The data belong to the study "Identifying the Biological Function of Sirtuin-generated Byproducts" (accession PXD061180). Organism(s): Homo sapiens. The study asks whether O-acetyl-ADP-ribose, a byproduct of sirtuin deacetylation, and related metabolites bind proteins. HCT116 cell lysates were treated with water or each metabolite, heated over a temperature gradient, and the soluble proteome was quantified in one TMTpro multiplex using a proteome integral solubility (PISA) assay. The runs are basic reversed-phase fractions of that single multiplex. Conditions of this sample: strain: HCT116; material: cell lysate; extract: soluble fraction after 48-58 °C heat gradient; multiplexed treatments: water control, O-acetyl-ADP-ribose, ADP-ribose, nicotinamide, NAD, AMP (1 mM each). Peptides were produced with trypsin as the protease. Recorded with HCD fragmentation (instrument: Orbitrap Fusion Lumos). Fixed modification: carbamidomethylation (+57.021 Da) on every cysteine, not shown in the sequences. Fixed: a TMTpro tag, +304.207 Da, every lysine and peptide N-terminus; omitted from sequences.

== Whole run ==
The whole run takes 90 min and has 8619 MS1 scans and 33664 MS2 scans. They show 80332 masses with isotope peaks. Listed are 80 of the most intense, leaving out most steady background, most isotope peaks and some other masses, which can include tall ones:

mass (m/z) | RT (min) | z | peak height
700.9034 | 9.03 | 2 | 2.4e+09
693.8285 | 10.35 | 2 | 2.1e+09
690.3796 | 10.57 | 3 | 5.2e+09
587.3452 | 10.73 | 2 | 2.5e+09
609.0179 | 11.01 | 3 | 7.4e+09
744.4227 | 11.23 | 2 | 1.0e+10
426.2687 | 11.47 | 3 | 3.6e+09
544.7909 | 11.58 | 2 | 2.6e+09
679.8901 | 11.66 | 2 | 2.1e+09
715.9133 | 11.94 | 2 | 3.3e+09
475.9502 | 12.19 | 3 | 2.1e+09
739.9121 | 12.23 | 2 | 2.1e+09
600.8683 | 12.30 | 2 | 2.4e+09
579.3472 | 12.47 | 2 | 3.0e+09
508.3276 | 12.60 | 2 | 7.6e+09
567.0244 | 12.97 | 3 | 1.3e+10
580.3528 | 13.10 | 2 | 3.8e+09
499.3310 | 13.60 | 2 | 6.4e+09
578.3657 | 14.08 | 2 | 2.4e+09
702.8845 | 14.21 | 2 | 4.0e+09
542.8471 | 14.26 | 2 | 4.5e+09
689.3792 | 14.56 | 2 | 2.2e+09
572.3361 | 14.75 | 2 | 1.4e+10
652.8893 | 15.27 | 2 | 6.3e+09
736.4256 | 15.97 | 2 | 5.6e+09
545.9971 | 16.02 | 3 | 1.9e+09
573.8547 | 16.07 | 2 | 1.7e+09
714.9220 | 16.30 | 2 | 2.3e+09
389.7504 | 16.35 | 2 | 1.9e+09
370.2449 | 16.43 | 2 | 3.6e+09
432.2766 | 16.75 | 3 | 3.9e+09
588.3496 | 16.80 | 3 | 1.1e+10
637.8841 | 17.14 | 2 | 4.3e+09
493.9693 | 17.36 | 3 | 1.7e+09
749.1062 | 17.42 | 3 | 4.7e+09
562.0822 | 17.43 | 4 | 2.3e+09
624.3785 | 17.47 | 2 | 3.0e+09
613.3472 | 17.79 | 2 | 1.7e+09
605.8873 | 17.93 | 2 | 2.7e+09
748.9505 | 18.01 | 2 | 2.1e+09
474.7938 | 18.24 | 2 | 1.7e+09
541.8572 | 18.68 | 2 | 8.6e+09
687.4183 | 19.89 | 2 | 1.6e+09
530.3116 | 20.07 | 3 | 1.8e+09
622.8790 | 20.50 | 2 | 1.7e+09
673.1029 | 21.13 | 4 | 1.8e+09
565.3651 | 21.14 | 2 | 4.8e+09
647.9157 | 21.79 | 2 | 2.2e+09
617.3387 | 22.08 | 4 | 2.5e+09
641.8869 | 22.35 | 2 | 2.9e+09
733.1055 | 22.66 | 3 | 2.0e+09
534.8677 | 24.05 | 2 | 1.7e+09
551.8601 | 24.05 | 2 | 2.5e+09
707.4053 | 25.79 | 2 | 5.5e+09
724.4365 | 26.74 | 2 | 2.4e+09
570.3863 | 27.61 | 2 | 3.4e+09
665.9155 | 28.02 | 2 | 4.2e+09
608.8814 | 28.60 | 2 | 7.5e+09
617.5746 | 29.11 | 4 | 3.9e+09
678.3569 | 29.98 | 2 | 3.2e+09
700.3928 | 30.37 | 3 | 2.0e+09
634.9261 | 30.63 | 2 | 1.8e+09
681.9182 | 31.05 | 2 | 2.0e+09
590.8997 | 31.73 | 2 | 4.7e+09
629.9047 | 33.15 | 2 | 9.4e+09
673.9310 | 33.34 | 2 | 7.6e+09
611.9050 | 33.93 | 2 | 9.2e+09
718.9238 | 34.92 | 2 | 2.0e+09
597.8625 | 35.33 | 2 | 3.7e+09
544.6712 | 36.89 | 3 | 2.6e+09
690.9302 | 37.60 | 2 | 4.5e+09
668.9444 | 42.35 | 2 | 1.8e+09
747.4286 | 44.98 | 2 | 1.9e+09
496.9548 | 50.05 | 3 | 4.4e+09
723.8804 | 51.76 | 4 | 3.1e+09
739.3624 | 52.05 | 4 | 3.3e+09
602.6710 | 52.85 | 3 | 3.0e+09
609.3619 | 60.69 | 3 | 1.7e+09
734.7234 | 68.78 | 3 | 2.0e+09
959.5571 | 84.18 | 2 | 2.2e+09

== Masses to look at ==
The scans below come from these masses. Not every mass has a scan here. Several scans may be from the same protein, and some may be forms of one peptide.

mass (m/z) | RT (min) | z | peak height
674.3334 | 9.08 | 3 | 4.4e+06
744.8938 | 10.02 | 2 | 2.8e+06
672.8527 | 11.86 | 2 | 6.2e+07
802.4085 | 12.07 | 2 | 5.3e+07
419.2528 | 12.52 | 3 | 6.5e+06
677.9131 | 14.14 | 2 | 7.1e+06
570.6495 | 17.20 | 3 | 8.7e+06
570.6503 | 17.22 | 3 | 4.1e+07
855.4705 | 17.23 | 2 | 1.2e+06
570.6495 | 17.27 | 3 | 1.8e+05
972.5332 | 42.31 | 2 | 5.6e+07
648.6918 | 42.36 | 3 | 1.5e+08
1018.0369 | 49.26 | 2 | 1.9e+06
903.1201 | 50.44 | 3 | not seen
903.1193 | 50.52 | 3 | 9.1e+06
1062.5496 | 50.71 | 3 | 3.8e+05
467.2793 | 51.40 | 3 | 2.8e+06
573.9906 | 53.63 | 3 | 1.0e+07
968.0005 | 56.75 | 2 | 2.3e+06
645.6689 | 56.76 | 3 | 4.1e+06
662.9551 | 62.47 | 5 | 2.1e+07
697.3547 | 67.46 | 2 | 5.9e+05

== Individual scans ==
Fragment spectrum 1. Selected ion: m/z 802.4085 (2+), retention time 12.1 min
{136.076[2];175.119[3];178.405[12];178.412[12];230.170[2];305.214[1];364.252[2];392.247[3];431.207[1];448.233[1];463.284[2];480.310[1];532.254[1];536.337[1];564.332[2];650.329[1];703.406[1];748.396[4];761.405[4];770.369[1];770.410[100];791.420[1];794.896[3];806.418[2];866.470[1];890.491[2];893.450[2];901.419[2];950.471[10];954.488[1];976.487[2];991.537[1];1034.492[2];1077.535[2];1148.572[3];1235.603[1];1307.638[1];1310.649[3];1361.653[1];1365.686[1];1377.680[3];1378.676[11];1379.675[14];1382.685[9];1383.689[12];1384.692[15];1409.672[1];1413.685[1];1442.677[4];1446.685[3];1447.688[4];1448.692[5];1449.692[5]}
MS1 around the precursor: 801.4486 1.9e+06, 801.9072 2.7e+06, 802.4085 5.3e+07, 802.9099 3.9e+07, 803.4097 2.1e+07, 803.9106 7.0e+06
First choice: SATM[Oxidation]SGVTTCLR (90%)
Protein: Tubulin beta-4B chain (TUBB4B, P68371) (or a close relative)
What each peak is:
- precursor-CH4SO++, 770.410
- b1, 392.247
- y1, 175.119
- y11-CH4SO, 1148.572
- y7, 806.418
- y10-CH4SO, 1077.535
- a1, 364.252
- b2, 463.284
- y8, 893.450
- y9-CH4SO, 976.487
- b7-CH4SO, 890.491
- b3, 564.332
- a3, 536.337
- y3, 448.233
- b7, 954.488
- b6-CH4SO, 791.420
- y3-NH3, 431.207
- tag ion, 305.214
- y4-NH3, 532.254
- b8-CH4SO, 991.537
- y5, 650.329

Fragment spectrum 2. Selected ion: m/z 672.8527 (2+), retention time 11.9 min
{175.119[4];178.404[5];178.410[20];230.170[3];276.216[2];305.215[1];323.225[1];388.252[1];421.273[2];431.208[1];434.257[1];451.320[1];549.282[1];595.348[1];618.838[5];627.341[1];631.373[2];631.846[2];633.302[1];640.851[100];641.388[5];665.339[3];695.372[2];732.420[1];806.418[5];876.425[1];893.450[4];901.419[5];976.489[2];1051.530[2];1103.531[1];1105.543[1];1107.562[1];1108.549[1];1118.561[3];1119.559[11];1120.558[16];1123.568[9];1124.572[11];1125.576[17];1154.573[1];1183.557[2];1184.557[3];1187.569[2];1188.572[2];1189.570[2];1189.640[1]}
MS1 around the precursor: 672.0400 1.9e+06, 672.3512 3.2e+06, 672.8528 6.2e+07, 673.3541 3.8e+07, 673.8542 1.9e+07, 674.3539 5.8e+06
Relative to scan 1, the neutral mass is about 259.11 Da lighter. Shared peaks include scan 1's y1, y7 and y8. Shifted by that mass: scan 1's b7 to 695.372 (b4 here).
First choice: M[Oxidation]SGVTTCLR (85%); else something else (15%)
Protein: Tubulin beta-4B chain (TUBB4B, P68371) (or a close relative)
What each peak is:
- precursor-CH4SO++, 640.851
- y7, 806.418
- y8, 893.450
- y1, 175.119
- b4-CH4SO, 631.373
- b4, 695.372
- tag ion, 305.215
- y5-NH3, 633.302
- y4, 549.282
- y8-NH3, 876.425
- y3-NH3, 431.208
- b5-CH4SO, 732.420

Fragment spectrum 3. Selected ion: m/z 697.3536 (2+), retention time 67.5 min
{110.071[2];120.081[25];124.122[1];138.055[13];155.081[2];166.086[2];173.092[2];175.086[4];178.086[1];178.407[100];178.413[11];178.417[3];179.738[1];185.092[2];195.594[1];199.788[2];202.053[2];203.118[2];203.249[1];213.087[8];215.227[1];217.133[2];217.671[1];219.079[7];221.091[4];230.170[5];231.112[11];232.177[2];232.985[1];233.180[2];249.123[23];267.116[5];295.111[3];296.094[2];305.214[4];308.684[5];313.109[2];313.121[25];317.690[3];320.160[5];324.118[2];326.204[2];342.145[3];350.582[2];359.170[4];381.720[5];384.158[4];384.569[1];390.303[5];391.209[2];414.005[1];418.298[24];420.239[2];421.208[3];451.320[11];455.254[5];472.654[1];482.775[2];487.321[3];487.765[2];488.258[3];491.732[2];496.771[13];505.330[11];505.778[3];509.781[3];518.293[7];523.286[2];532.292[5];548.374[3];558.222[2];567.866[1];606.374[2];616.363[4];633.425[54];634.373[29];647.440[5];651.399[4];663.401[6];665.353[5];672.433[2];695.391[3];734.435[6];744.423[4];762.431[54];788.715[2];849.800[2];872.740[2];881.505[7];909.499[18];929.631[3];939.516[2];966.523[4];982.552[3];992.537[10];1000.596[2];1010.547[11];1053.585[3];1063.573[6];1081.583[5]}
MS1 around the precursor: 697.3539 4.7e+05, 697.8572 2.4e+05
First choice: ISEQFTAM[Oxidation]F (99%)
Protein: Tubulin beta-4B chain (TUBB4B, P68371) (or a close relative)
What each peak is:
- b4, 762.431
- b3, 634.373
- imm(F), 120.081
- y2, 313.121
- b1, 418.298
- y2-CH4SO, 249.123
- b5, 909.499
- b6, 1010.547
- b2, 505.330
- b6-H2O, 992.537
- a5, 881.505
- a4, 734.435
- b7-H2O, 1063.573
- a1, 390.303
- precursor-CH4SO++, 665.353
- b7, 1081.583
- y3-CH4SO, 320.160
- y3, 384.158
- b3-H2O, 616.363
- b4-H2O, 744.423
- tag ion, 305.214
- y2-H2O, 295.111
- a6, 982.552
- y4-CH4SO, 421.208
- a7, 1053.585
- b2-H2O, 487.321
- a3, 606.374
- y1, 166.086

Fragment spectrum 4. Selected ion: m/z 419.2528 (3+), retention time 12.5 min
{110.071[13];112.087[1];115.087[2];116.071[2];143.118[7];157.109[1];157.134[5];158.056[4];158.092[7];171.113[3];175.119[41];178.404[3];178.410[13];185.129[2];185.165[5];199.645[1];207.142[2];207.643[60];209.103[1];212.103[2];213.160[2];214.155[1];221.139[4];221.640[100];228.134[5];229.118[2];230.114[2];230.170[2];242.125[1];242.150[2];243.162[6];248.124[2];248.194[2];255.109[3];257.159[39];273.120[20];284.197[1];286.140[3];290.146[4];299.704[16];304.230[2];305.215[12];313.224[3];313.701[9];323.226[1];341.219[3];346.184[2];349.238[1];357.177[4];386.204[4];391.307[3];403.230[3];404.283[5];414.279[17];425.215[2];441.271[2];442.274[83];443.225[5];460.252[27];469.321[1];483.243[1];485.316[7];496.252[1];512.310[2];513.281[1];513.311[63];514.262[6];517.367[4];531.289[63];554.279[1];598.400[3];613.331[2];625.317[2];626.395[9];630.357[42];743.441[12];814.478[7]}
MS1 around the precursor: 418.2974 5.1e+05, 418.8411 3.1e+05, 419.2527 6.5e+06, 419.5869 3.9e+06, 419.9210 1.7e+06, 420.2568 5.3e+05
First choice: HALVAGIDR (99%)
Protein: Large ribosomal subunit protein eL27 (RPL27, P61353)
What each peak is:
- b1++, 221.640
- b1, 442.274
- b2, 513.311
- y5, 531.289
- y6, 630.357
- y1, 175.119
- b2++, 257.159
- y4, 460.252
- y2-NH3, 273.120
- a1, 414.279
- imm(H), 110.071
- tag ion, 305.215
- y7, 743.441
- b3++, 313.701
- b3, 626.395
- a2, 485.316
- VA-CO internal, 143.118
- y1-NH3, 158.092
- y8, 814.478
- y5-NH3, 514.262
- AL-CO internal, 157.134
- y4-NH3, 443.225
- VAG internal, 228.134
- LV-CO internal, 185.165
- y2, 290.146
- y3-NH3, 386.204
- AGID internal, 357.177
- VA internal, 171.113
- GID internal, 286.140
- y3, 403.230
- a3, 598.400
- LVAG internal, 341.219
- AGI internal, 242.150
- ID internal, 229.118
- AL internal, 185.129
- y6-NH3, 613.331
- LV internal, 213.160
- y5-H2O, 513.281
- ALV internal, 284.197
- y1-H2O, 157.109
- imm(R-NH3), 112.087

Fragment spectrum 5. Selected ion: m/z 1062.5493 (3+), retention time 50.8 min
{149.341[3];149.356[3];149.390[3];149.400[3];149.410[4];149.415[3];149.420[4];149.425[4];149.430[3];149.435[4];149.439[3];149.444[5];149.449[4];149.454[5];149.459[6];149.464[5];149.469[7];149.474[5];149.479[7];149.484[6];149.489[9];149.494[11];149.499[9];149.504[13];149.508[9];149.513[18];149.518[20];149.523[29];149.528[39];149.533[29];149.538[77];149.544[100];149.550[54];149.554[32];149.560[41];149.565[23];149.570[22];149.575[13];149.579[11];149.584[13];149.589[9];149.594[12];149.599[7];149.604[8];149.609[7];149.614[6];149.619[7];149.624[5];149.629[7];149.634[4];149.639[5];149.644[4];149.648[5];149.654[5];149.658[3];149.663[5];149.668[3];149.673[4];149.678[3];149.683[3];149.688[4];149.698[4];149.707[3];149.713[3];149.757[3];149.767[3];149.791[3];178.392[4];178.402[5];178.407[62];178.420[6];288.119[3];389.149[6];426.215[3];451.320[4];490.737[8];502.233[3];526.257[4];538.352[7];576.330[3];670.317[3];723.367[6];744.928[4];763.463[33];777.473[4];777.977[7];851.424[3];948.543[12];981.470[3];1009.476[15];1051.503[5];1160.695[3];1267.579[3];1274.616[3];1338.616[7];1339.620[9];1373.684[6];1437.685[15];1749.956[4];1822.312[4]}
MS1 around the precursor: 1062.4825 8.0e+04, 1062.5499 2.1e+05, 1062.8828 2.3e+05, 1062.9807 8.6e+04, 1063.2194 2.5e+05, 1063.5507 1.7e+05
First choice: AEAM[Oxidation]QEASEAVPSGM[Oxidation]LSVLGQPQSK (90%)
Protein: Malonyl-CoA-acyl carrier protein transacylase, mitochondrial (MCAT, Q8IVS2)
What each peak is:
- y4, 763.463
- b11, 1437.685
- y6, 948.543
- b10 13C, 1339.620
- b10, 1338.616
- y2, 538.352
- b4, 723.367
- b11-CH4SO, 1373.684
- b7, 1051.503
- y1, 451.320
- b10-CH4SO, 1274.616
- b3, 576.330
- b9, 1267.579
- b5, 851.424
- y8, 1160.695

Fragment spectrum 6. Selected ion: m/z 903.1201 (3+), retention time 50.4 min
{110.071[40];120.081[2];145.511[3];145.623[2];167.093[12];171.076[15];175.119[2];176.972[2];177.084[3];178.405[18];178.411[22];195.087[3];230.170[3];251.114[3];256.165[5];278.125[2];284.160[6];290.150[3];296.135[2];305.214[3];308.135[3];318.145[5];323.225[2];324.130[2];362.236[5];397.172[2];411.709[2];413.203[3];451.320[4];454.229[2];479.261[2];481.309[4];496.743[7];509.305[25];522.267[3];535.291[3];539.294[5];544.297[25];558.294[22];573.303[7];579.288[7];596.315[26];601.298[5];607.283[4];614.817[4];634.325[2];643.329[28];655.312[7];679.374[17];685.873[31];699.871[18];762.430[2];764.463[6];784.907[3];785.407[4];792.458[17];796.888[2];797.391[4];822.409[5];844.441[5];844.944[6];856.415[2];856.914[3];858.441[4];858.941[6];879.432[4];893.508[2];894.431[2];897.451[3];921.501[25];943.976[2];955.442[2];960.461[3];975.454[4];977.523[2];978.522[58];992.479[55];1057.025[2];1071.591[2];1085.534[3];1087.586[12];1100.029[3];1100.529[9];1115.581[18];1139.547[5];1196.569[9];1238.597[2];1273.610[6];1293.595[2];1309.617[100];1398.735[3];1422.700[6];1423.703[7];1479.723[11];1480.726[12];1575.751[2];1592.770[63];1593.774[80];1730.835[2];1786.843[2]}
First choice: GFP[Oxidation]GLEGHP[Oxidation]GLP[Oxidation]GFP[Oxidation]GPEGPP[Oxidation]GPR (65%); else something else (35%)
Protein: Collagen alpha-5(IV) chain (COL4A5, P29400), if the peptide is right
What each peak is:
- y13, 1309.617
- y16 13C, 1593.774
- y16, 1592.770
- b7, 978.522
- y10, 992.479
- imm(H), 110.071
- b10++, 643.329
- y6, 596.315
- b2, 509.305
- b6, 921.501
- b8++, 558.294
- b8, 1115.581
- b11++, 699.871
- b4, 679.374
- b5, 792.458
- P[Oxidation]G internal, 171.076
- GH-CO internal, 167.093
- a8, 1087.586
- y15 13C, 1480.726
- y15, 1479.723
- y12, 1196.569
- y6-NH3, 579.288
- y14 13C, 1423.703
- y13++, 655.312
- y10++, 496.743
- P[Oxidation]GL internal, 284.160
- y14, 1422.700
- a5, 764.463
- b14++ 13C, 858.941
- y5, 539.294
- y11, 1139.547
- y8, 822.409
- b1, 362.236
- P[Oxidation]GLP[Oxidation]GF internal, 601.298
- FP[Oxidation]G internal, 318.145
- y9, 879.432
- y10-NH3, 975.454
- b9++, 614.817
- a2, 481.309
- P[Oxidation]GLEGH internal, 607.283
- b14++, 858.441
- b13++ 13C, 785.407
- y16++ 13C, 797.391
- y22++, 1100.029
- HP[Oxidation] internal, 251.114
- b11, 1398.735
- tag ion, 305.214
- y17-H2O++ 13C, 856.914
- b13++, 784.907
- GH internal, 195.087
- y5-NH3, 522.267
- GHP[Oxidation] internal, 308.135
- precursor-NH3+++, 897.451
- y6-NH3++, 290.150
- P[Oxidation]GLE internal, 413.203
- y1, 175.119
- y18, 1786.843
- y16++, 796.888
- y16-NH3, 1575.751
- P[Oxidation]GLP[Oxidation]G internal, 454.229
- P[Oxidation]GPE internal, 397.172
- b10-H2O++, 634.325
- y17-H2O++, 856.415
- imm(F), 120.081
- a6, 893.508
- EGH internal, 324.130
- y8++, 411.709

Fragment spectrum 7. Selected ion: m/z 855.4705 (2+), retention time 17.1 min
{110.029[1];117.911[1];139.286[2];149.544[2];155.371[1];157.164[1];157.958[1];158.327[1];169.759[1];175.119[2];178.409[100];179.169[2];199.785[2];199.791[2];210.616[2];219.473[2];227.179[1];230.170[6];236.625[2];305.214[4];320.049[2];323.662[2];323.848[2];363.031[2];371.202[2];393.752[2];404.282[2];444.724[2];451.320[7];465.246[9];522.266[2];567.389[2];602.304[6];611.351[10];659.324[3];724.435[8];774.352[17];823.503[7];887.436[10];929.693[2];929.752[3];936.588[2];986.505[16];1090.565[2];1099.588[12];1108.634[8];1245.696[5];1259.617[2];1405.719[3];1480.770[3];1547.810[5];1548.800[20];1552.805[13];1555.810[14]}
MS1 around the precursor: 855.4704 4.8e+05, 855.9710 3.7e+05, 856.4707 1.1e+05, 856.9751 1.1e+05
First choice: CHGDIVICK (99%)
Protein: Isoform 2 of Extracellular matrix organizing protein FRAS1 (FRAS1, Q86XX4-2) (or a close relative)
What each peak is:
- b4, 774.352
- b6, 986.505
- b7, 1099.588
- y2, 611.351
- b5, 887.436
- b1, 465.246
- y3, 724.435
- y7, 1108.634
- y4, 823.503
- y1, 451.320
- b2, 602.304
- y8, 1245.696
- tag ion, 305.214
- b3, 659.324
- b8, 1259.617
- y5, 936.588

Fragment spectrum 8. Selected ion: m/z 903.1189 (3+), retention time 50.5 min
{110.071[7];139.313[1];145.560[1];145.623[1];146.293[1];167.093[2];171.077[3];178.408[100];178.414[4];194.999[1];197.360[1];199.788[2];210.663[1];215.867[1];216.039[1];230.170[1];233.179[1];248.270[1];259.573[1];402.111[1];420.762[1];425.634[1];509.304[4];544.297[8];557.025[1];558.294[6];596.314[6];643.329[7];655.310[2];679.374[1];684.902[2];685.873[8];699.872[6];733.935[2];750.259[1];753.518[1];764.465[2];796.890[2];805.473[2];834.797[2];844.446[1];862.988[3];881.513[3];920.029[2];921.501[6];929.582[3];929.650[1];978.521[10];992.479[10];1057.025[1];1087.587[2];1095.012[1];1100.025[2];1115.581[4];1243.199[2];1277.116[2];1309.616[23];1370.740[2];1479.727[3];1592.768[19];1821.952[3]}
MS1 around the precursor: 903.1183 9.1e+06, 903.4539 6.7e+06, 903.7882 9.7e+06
First choice: GFP[Oxidation]GLEGHP[Oxidation]GLP[Oxidation]GFP[Oxidation]GPEGPP[Oxidation]GPR (30%); else something else (70%)
Protein: Collagen alpha-5(IV) chain (COL4A5, P29400), if the peptide is right
What each peak is:
- y13, 1309.616
- y16, 1592.768
- y10, 992.479
- b7, 978.521
- b10++, 643.329
- imm(H), 110.071
- b6, 921.501
- y6, 596.314
- b8++, 558.294
- b11++, 699.872
- b8, 1115.581
- b2, 509.304
- y15, 1479.727
- a8, 1087.587
- y16++, 796.890
- y13++, 655.310
- y22++, 1100.025
- b4, 679.374

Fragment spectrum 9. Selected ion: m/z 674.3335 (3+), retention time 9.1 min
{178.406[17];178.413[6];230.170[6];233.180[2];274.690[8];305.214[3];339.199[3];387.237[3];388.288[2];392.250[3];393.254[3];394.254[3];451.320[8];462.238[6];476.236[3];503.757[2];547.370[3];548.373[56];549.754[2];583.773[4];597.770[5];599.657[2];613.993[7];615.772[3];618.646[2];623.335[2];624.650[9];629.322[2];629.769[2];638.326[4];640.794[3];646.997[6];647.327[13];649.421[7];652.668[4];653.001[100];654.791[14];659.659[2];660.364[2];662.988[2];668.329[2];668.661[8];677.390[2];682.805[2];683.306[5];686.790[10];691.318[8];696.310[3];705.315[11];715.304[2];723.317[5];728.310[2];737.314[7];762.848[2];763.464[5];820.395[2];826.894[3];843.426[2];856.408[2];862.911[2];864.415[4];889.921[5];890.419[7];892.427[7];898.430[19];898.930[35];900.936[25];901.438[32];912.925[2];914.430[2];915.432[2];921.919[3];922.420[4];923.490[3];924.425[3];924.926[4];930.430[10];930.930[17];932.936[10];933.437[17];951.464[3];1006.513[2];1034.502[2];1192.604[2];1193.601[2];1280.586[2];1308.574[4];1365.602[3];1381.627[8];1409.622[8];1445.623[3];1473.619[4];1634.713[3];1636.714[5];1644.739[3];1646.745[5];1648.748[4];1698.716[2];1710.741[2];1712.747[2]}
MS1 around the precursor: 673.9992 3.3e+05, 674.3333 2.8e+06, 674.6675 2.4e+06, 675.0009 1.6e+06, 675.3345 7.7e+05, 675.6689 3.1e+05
First choice: RSECNM[Oxidation]CNTPK (99%)
Protein: Zinc finger Ran-binding domain-containing protein 2 (ZRANB2, O95218)
What each peak is:
- precursor-CH4SO+++, 653.001
- y2, 548.373
- b8++, 686.790
- y1, 451.320
- precursor-NH3+++, 668.661
- y2++, 274.690
- b9-CH4SO, 1409.622
- b9++, 737.314
- y3, 649.421
- y4, 763.464
- b8-CH4SO, 1308.574
- b9, 1473.619
- b3++, 339.199
- b5++, 476.236
- tag ion, 305.214
- b5, 951.464
- a9, 1445.623
- y5, 923.490
- b3, 677.390
- b6-CH4SO, 1034.502
- precursor-H2O+++, 668.329
- b6++, 549.754
- b7++, 629.769
- b4-NH3, 820.395
- b9-H2O++, 728.310
- b3-NH3, 660.364

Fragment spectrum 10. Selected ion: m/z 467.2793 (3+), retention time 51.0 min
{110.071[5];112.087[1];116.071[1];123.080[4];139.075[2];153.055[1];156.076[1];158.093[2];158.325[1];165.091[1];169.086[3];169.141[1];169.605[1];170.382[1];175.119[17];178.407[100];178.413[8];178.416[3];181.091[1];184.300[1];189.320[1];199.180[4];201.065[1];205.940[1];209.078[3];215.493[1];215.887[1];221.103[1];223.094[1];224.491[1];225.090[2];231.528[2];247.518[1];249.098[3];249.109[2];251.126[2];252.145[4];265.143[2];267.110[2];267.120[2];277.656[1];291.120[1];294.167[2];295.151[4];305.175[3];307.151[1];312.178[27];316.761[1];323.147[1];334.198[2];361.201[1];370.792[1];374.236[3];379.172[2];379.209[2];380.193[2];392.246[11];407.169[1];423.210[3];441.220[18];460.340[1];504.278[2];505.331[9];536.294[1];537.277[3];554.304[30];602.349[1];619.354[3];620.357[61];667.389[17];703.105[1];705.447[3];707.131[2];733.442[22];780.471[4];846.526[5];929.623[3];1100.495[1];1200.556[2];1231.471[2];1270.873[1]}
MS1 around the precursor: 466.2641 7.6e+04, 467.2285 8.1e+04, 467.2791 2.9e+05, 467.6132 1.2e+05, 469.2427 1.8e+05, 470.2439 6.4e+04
First choice: SLDLLLEHR (99%)
Protein: ADP-ribose glycohydrolase MACROD1 (MACROD1, Q9BQ69)
What each peak is:
- b3, 620.357
- y4, 554.304
- y2, 312.178
- b4, 733.442
- y3, 441.220
- y5, 667.389
- y1, 175.119
- b1, 392.246
- b2, 505.331
- imm(H), 110.071
- b5, 846.526
- y2-NH3, 295.151
- y6, 780.471
- a4, 705.447
- y3-H2O, 423.210
- EH-H2O internal, 249.098
- y4-NH3, 537.277
- y5++, 334.198
- y2-H2O, 294.167
- LEH internal, 380.193
- y1-NH3, 158.093
- EH internal, 267.110
- y4++, 277.656
- b3-H2O, 602.349
- y4-H2O, 536.294
- imm(R-NH3), 112.087

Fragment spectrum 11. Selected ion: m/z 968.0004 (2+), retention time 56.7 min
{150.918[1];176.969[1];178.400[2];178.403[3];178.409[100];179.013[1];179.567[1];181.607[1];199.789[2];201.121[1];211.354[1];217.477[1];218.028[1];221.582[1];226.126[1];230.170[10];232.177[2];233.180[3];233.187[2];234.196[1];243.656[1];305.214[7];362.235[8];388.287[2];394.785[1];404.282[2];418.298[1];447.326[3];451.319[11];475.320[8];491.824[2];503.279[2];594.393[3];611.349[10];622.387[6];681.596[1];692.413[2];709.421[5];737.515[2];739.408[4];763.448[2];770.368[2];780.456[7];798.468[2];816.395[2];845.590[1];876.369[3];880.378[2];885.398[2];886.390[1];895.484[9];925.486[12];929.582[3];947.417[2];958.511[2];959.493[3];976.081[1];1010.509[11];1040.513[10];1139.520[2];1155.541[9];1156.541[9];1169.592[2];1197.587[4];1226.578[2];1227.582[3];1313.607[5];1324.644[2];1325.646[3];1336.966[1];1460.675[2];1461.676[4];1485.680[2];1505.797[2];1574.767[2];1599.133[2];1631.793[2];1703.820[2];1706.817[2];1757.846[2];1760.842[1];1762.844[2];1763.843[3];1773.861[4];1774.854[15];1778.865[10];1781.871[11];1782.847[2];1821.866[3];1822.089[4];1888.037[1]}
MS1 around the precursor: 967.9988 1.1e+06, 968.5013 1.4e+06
First choice: GLFSAN[Deamidated]DWQCK (99%)
Protein: Zinc finger Ran-binding domain-containing protein 2 (ZRANB2, O95218)
What each peak is:
- y4, 925.486
- y1, 451.319
- b7, 1010.509
- y5, 1040.513
- y2, 611.349
- y6 13C, 1156.541
- y6, 1155.541
- b6, 895.484
- b2, 475.320
- b1, 362.235
- b5, 780.456
- tag ion, 305.214
- b3, 622.387
- y8, 1313.607
- b4, 709.421
- y3, 739.408
- b9 13C, 1325.646
- precursor-NH3++, 959.493
- a3, 594.393
- a2, 447.326
- b9, 1324.644
- y7, 1226.578
- y9, 1460.675

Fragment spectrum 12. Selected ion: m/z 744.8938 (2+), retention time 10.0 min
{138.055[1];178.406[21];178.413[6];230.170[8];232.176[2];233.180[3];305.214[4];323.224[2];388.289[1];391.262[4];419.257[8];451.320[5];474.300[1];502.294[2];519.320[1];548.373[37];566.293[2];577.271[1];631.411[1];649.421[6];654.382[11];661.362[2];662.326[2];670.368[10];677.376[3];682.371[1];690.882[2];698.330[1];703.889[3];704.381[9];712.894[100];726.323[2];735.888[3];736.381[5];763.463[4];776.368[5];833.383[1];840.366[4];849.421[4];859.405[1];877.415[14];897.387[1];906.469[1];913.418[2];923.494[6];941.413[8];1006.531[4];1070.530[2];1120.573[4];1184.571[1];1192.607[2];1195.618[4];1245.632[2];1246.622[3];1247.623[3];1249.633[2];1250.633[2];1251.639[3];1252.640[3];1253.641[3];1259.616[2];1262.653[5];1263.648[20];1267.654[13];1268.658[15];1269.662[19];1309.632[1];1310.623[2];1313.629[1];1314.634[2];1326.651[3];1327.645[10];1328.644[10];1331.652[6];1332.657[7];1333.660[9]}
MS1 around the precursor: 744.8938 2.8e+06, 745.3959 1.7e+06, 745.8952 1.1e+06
Against scan 9, the neutral mass is about 532.21 Da lighter. The peaks in common include that scan's y1, y2, y3, y4 and y5. Shifted by that mass: that scan's b5 to 419.257 (b1 here), b9 to 941.413 (b5 here).
First choice: NM[Oxidation]CNTPK (99%)
Protein: Zinc finger Ran-binding domain-containing protein 2 (ZRANB2, O95218)
What each peak is:
- precursor-CH4SO++, 712.894
- y2, 548.373
- b5-CH4SO, 877.415
- b1, 419.257
- b5, 941.413
- y3, 649.421
- y5, 923.494
- b4-CH4SO, 776.368
- y1, 451.320
- precursor-NH3++, 736.381
- a1, 391.262
- y4, 763.463
- tag ion, 305.214
- y6-CH4SO, 1006.531
- b4, 840.366
- precursor-H2O++, 735.888
- b3-CH4SO, 662.326
- b2-CH4SO, 502.294
- b2, 566.293
- b3, 726.323
- a5, 913.418
- y6, 1070.530
- y3-H2O, 631.411
- y5-NH3, 906.469
- a3, 698.330

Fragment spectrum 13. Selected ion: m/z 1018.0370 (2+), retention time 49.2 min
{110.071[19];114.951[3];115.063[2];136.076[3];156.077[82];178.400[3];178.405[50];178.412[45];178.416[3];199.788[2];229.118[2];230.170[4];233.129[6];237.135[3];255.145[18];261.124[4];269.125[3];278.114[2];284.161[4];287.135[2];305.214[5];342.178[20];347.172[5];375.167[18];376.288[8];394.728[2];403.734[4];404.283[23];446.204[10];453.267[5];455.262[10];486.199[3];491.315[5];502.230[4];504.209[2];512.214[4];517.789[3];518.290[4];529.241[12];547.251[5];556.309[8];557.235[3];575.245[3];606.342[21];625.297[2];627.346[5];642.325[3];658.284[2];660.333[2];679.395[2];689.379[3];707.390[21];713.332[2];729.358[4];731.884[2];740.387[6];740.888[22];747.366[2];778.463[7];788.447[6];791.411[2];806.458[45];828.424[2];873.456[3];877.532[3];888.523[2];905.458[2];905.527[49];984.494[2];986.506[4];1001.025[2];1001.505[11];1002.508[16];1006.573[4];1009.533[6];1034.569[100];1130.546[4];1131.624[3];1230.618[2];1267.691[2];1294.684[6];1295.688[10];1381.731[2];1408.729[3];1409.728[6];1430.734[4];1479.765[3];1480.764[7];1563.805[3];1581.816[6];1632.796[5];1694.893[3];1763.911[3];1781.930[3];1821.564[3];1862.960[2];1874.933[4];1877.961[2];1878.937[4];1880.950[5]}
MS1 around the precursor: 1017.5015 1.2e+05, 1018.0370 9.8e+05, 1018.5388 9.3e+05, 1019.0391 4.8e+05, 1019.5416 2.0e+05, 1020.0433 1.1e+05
First choice: VSDTVVEPYNATLSVH (99%)
Protein: Tubulin beta-4B chain (TUBB4B, P68371) (or a close relative)
What each peak is:
- b7, 1034.569
- y1, 156.077
- b6, 905.527
- b5, 806.458
- b1, 404.283
- b3, 606.342
- b4, 707.390
- y3, 342.178
- imm(H), 110.071
- PYN internal, 375.167
- y2, 255.145
- y9, 1001.505
- PYNA internal, 446.204
- y4, 455.262
- b9 13C, 1295.688
- y5, 556.309
- a1, 376.288
- a5, 778.463
- b5-H2O, 788.447
- b9, 1294.684
- precursor-NH3++, 1009.533
- PY-CO internal, 233.129
- tag ion, 305.214
- PYNAT internal, 547.251
- b2, 491.315
- y6, 627.346
- a7, 1006.573
- y10, 1130.546
- PY internal, 261.124
- b14-NH3, 1763.911
- NAT-H2O internal, 269.125
- b10, 1408.729
- imm(Y), 136.076
- b4-H2O, 689.379
- b11, 1479.765
- a6, 877.532
- y2-H2O, 237.135
- b8, 1131.624
- b15-NH3, 1862.960
- PYNATL internal, 660.333
- VE internal, 229.118
- EPYN internal, 504.209
- NAT internal, 287.135
- YN internal, 278.114
- a4, 679.395

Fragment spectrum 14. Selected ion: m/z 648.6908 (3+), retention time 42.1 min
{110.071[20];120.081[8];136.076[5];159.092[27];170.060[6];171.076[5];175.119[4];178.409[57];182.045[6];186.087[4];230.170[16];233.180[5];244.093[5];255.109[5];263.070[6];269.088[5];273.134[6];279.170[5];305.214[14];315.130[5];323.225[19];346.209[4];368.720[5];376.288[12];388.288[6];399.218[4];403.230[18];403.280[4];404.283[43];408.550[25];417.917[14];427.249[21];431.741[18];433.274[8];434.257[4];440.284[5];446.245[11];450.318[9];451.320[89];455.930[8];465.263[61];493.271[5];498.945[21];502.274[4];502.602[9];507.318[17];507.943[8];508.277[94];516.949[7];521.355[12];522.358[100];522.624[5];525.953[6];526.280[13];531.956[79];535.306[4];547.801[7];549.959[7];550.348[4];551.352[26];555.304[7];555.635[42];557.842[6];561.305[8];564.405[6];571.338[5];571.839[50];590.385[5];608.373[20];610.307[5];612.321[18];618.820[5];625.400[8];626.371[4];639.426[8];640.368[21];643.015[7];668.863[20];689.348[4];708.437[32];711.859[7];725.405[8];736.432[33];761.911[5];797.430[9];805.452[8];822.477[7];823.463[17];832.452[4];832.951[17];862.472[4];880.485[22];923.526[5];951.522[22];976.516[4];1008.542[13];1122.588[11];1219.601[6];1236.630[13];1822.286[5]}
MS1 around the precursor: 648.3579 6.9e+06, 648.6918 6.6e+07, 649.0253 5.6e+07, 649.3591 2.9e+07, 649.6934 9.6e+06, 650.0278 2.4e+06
First choice: VFGQSGAGNNWAK (99%)
Protein: Tubulin beta-4B chain (TUBB4B, P68371) (or a close relative)
What each peak is:
- y2, 522.358
- y1, 451.320
- b1, 404.283
- b4, 736.432
- y3, 708.437
- imm(W), 159.092
- b2, 551.352
- b6, 880.485
- b7, 951.522
- b3, 608.373
- y4-NH3++, 403.230
- b5, 823.463
- tag ion, 305.214
- b10, 1236.630
- b8, 1008.542
- a1, 376.288
- b9, 1122.588
- b5-H2O, 805.452
- y8++, 561.305
- imm(F), 120.081
- y4, 822.477
- precursor-NH3+++, 643.015
- b10-NH3, 1219.601
- a7, 923.526
- GAG internal, 186.087
- y3-NH3++, 346.209
- y6-NH3, 976.516
- b6-H2O, 862.472

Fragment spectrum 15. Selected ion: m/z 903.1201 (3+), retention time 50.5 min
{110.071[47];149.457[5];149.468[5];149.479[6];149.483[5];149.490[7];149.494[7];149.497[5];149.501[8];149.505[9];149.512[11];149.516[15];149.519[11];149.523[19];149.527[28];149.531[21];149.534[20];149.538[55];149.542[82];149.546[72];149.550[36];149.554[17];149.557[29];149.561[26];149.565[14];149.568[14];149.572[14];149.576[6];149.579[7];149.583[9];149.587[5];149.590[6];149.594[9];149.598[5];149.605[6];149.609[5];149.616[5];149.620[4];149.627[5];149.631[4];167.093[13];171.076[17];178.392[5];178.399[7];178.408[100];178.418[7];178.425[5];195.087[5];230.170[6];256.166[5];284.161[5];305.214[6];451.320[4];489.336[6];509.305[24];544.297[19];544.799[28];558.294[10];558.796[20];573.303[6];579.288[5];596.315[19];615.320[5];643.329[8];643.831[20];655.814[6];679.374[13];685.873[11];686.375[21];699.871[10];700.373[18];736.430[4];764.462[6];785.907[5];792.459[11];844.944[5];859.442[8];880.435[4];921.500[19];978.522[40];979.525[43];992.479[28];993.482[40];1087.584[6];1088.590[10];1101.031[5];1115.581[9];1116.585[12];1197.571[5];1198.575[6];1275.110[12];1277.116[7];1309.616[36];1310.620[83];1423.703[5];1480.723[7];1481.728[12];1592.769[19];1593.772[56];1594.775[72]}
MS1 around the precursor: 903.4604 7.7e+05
First choice: GFP[Oxidation]GLEGHP[Oxidation]GLP[Oxidation]GFP[Oxidation]GPEGPP[Oxidation]GPR (35%); else something else (65%)
Protein: Collagen alpha-5(IV) chain (COL4A5, P29400), if the peptide is right
What each peak is:
- imm(H), 110.071
- b7 13C, 979.525
- b7, 978.522
- y13, 1309.616
- y10, 992.479
- b2, 509.305
- y6, 596.315
- y16, 1592.769
- b6, 921.500
- b4, 679.374
- b8 13C, 1116.585
- b5, 792.459
- b8++, 558.294
- b11++, 699.871
- b8, 1115.581
- b10++, 643.329
- a5, 764.462
- tag ion, 305.214
- a8, 1087.584
- y6-NH3, 579.288

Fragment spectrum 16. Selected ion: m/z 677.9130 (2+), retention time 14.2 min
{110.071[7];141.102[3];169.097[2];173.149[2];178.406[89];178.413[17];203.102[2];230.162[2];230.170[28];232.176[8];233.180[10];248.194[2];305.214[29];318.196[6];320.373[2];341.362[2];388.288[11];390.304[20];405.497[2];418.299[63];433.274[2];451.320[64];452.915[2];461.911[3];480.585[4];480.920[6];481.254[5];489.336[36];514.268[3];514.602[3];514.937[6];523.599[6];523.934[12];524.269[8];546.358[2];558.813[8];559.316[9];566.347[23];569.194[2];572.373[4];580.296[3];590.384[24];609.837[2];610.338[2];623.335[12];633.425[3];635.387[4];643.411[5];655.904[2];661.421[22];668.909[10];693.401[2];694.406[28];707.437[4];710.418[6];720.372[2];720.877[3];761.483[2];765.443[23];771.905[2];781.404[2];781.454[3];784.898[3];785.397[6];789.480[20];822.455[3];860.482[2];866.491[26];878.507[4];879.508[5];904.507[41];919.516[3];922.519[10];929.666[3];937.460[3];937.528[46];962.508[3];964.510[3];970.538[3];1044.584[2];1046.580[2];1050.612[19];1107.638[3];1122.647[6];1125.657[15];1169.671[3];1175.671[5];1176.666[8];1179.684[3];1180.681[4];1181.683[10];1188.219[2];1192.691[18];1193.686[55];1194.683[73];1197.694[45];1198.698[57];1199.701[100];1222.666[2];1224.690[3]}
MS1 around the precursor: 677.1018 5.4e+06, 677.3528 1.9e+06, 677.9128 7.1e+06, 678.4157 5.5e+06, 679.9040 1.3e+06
First choice: LATAQDK (99%)
Protein: Activator of basal transcription 1 (ABT1, Q9ULW3)
What each peak is:
- y1, 451.320
- b1, 418.299
- y6, 937.528
- b6, 904.507
- b2, 489.336
- tag ion, 305.214
- y3, 694.406
- y5, 866.491
- b3, 590.384
- y4, 765.443
- y2, 566.347
- b4, 661.421
- b5, 789.480
- a1, 390.304
- precursor-H2O++, 668.909
- b4-H2O, 643.411
- b3-H2O, 572.373
- a4, 633.425
- y6-H2O, 919.516
- a5, 761.483

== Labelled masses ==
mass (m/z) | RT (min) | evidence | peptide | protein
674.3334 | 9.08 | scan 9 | RSECNM[Oxidation]CNTPK | ZRANB2
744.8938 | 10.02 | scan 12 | NM[Oxidation]CNTPK | ZRANB2
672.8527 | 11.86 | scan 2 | M[Oxidation]SGVTTCLR | TUBB4B (or a close relative)
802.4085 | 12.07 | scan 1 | SATM[Oxidation]SGVTTCLR | TUBB4B (or a close relative)
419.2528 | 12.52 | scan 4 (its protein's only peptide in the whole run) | HALVAGIDR | RPL27 (rests on one peptide)
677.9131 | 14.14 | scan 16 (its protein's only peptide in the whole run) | LATAQDK | ABT1 (rests on one peptide)
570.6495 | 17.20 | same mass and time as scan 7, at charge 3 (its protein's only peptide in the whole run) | CHGDIVICK | FRAS1 (or a close relative) (rests on one peptide)
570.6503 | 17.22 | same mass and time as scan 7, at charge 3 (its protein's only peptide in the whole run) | CHGDIVICK | FRAS1 (or a close relative) (rests on one peptide)
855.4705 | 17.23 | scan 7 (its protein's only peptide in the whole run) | CHGDIVICK | FRAS1 (or a close relative) (rests on one peptide)
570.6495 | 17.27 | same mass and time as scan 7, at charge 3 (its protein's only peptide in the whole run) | CHGDIVICK | FRAS1 (or a close relative) (rests on one peptide)
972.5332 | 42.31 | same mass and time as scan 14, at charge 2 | VFGQSGAGNNWAK | TUBB4B (or a close relative)
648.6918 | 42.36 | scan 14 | VFGQSGAGNNWAK | TUBB4B (or a close relative)
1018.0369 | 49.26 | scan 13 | VSDTVVEPYNATLSVH | TUBB4B (or a close relative)
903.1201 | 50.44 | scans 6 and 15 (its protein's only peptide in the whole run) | GFP[Oxidation]GLEGHP[Oxidation]GLP[Oxidation]GFP[Oxidation]GPEGPP[Oxidation]GPR (uncertain) | COL4A5, if the peptide is right (rests on one peptide)
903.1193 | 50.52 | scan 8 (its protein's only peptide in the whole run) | GFP[Oxidation]GLEGHP[Oxidation]GLP[Oxidation]GFP[Oxidation]GPEGPP[Oxidation]GPR (only a guess) | COL4A5, if the peptide is right (rests on one peptide)
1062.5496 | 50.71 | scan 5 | AEAM[Oxidation]QEASEAVPSGM[Oxidation]LSVLGQPQSK | MCAT
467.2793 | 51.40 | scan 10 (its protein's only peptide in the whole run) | SLDLLLEHR | MACROD1 (rests on one peptide)
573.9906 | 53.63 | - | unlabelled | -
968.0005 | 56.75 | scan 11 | GLFSAN[Deamidated]DWQCK | ZRANB2
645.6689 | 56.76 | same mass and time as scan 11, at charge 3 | GLFSAN[Deamidated]DWQCK | ZRANB2
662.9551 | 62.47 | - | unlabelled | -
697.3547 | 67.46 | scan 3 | ISEQFTAM[Oxidation]F | TUBB4B (or a close relative)

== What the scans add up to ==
- Scans 1, 2, 3, 13 and 14: 5 peptides of Tubulin beta-4B chain (TUBB4B, P68371). These scans cover residues 91-103, 175-190, 230-241 and 381-389 of its 445 residues. Each could also come from a close relative.
- Scans 9, 11 and 12: 3 peptides of Zinc finger Ran-binding domain-containing protein 2 (ZRANB2, O95218). These scans cover residues 62-72 and 82-92 of its 330 residues.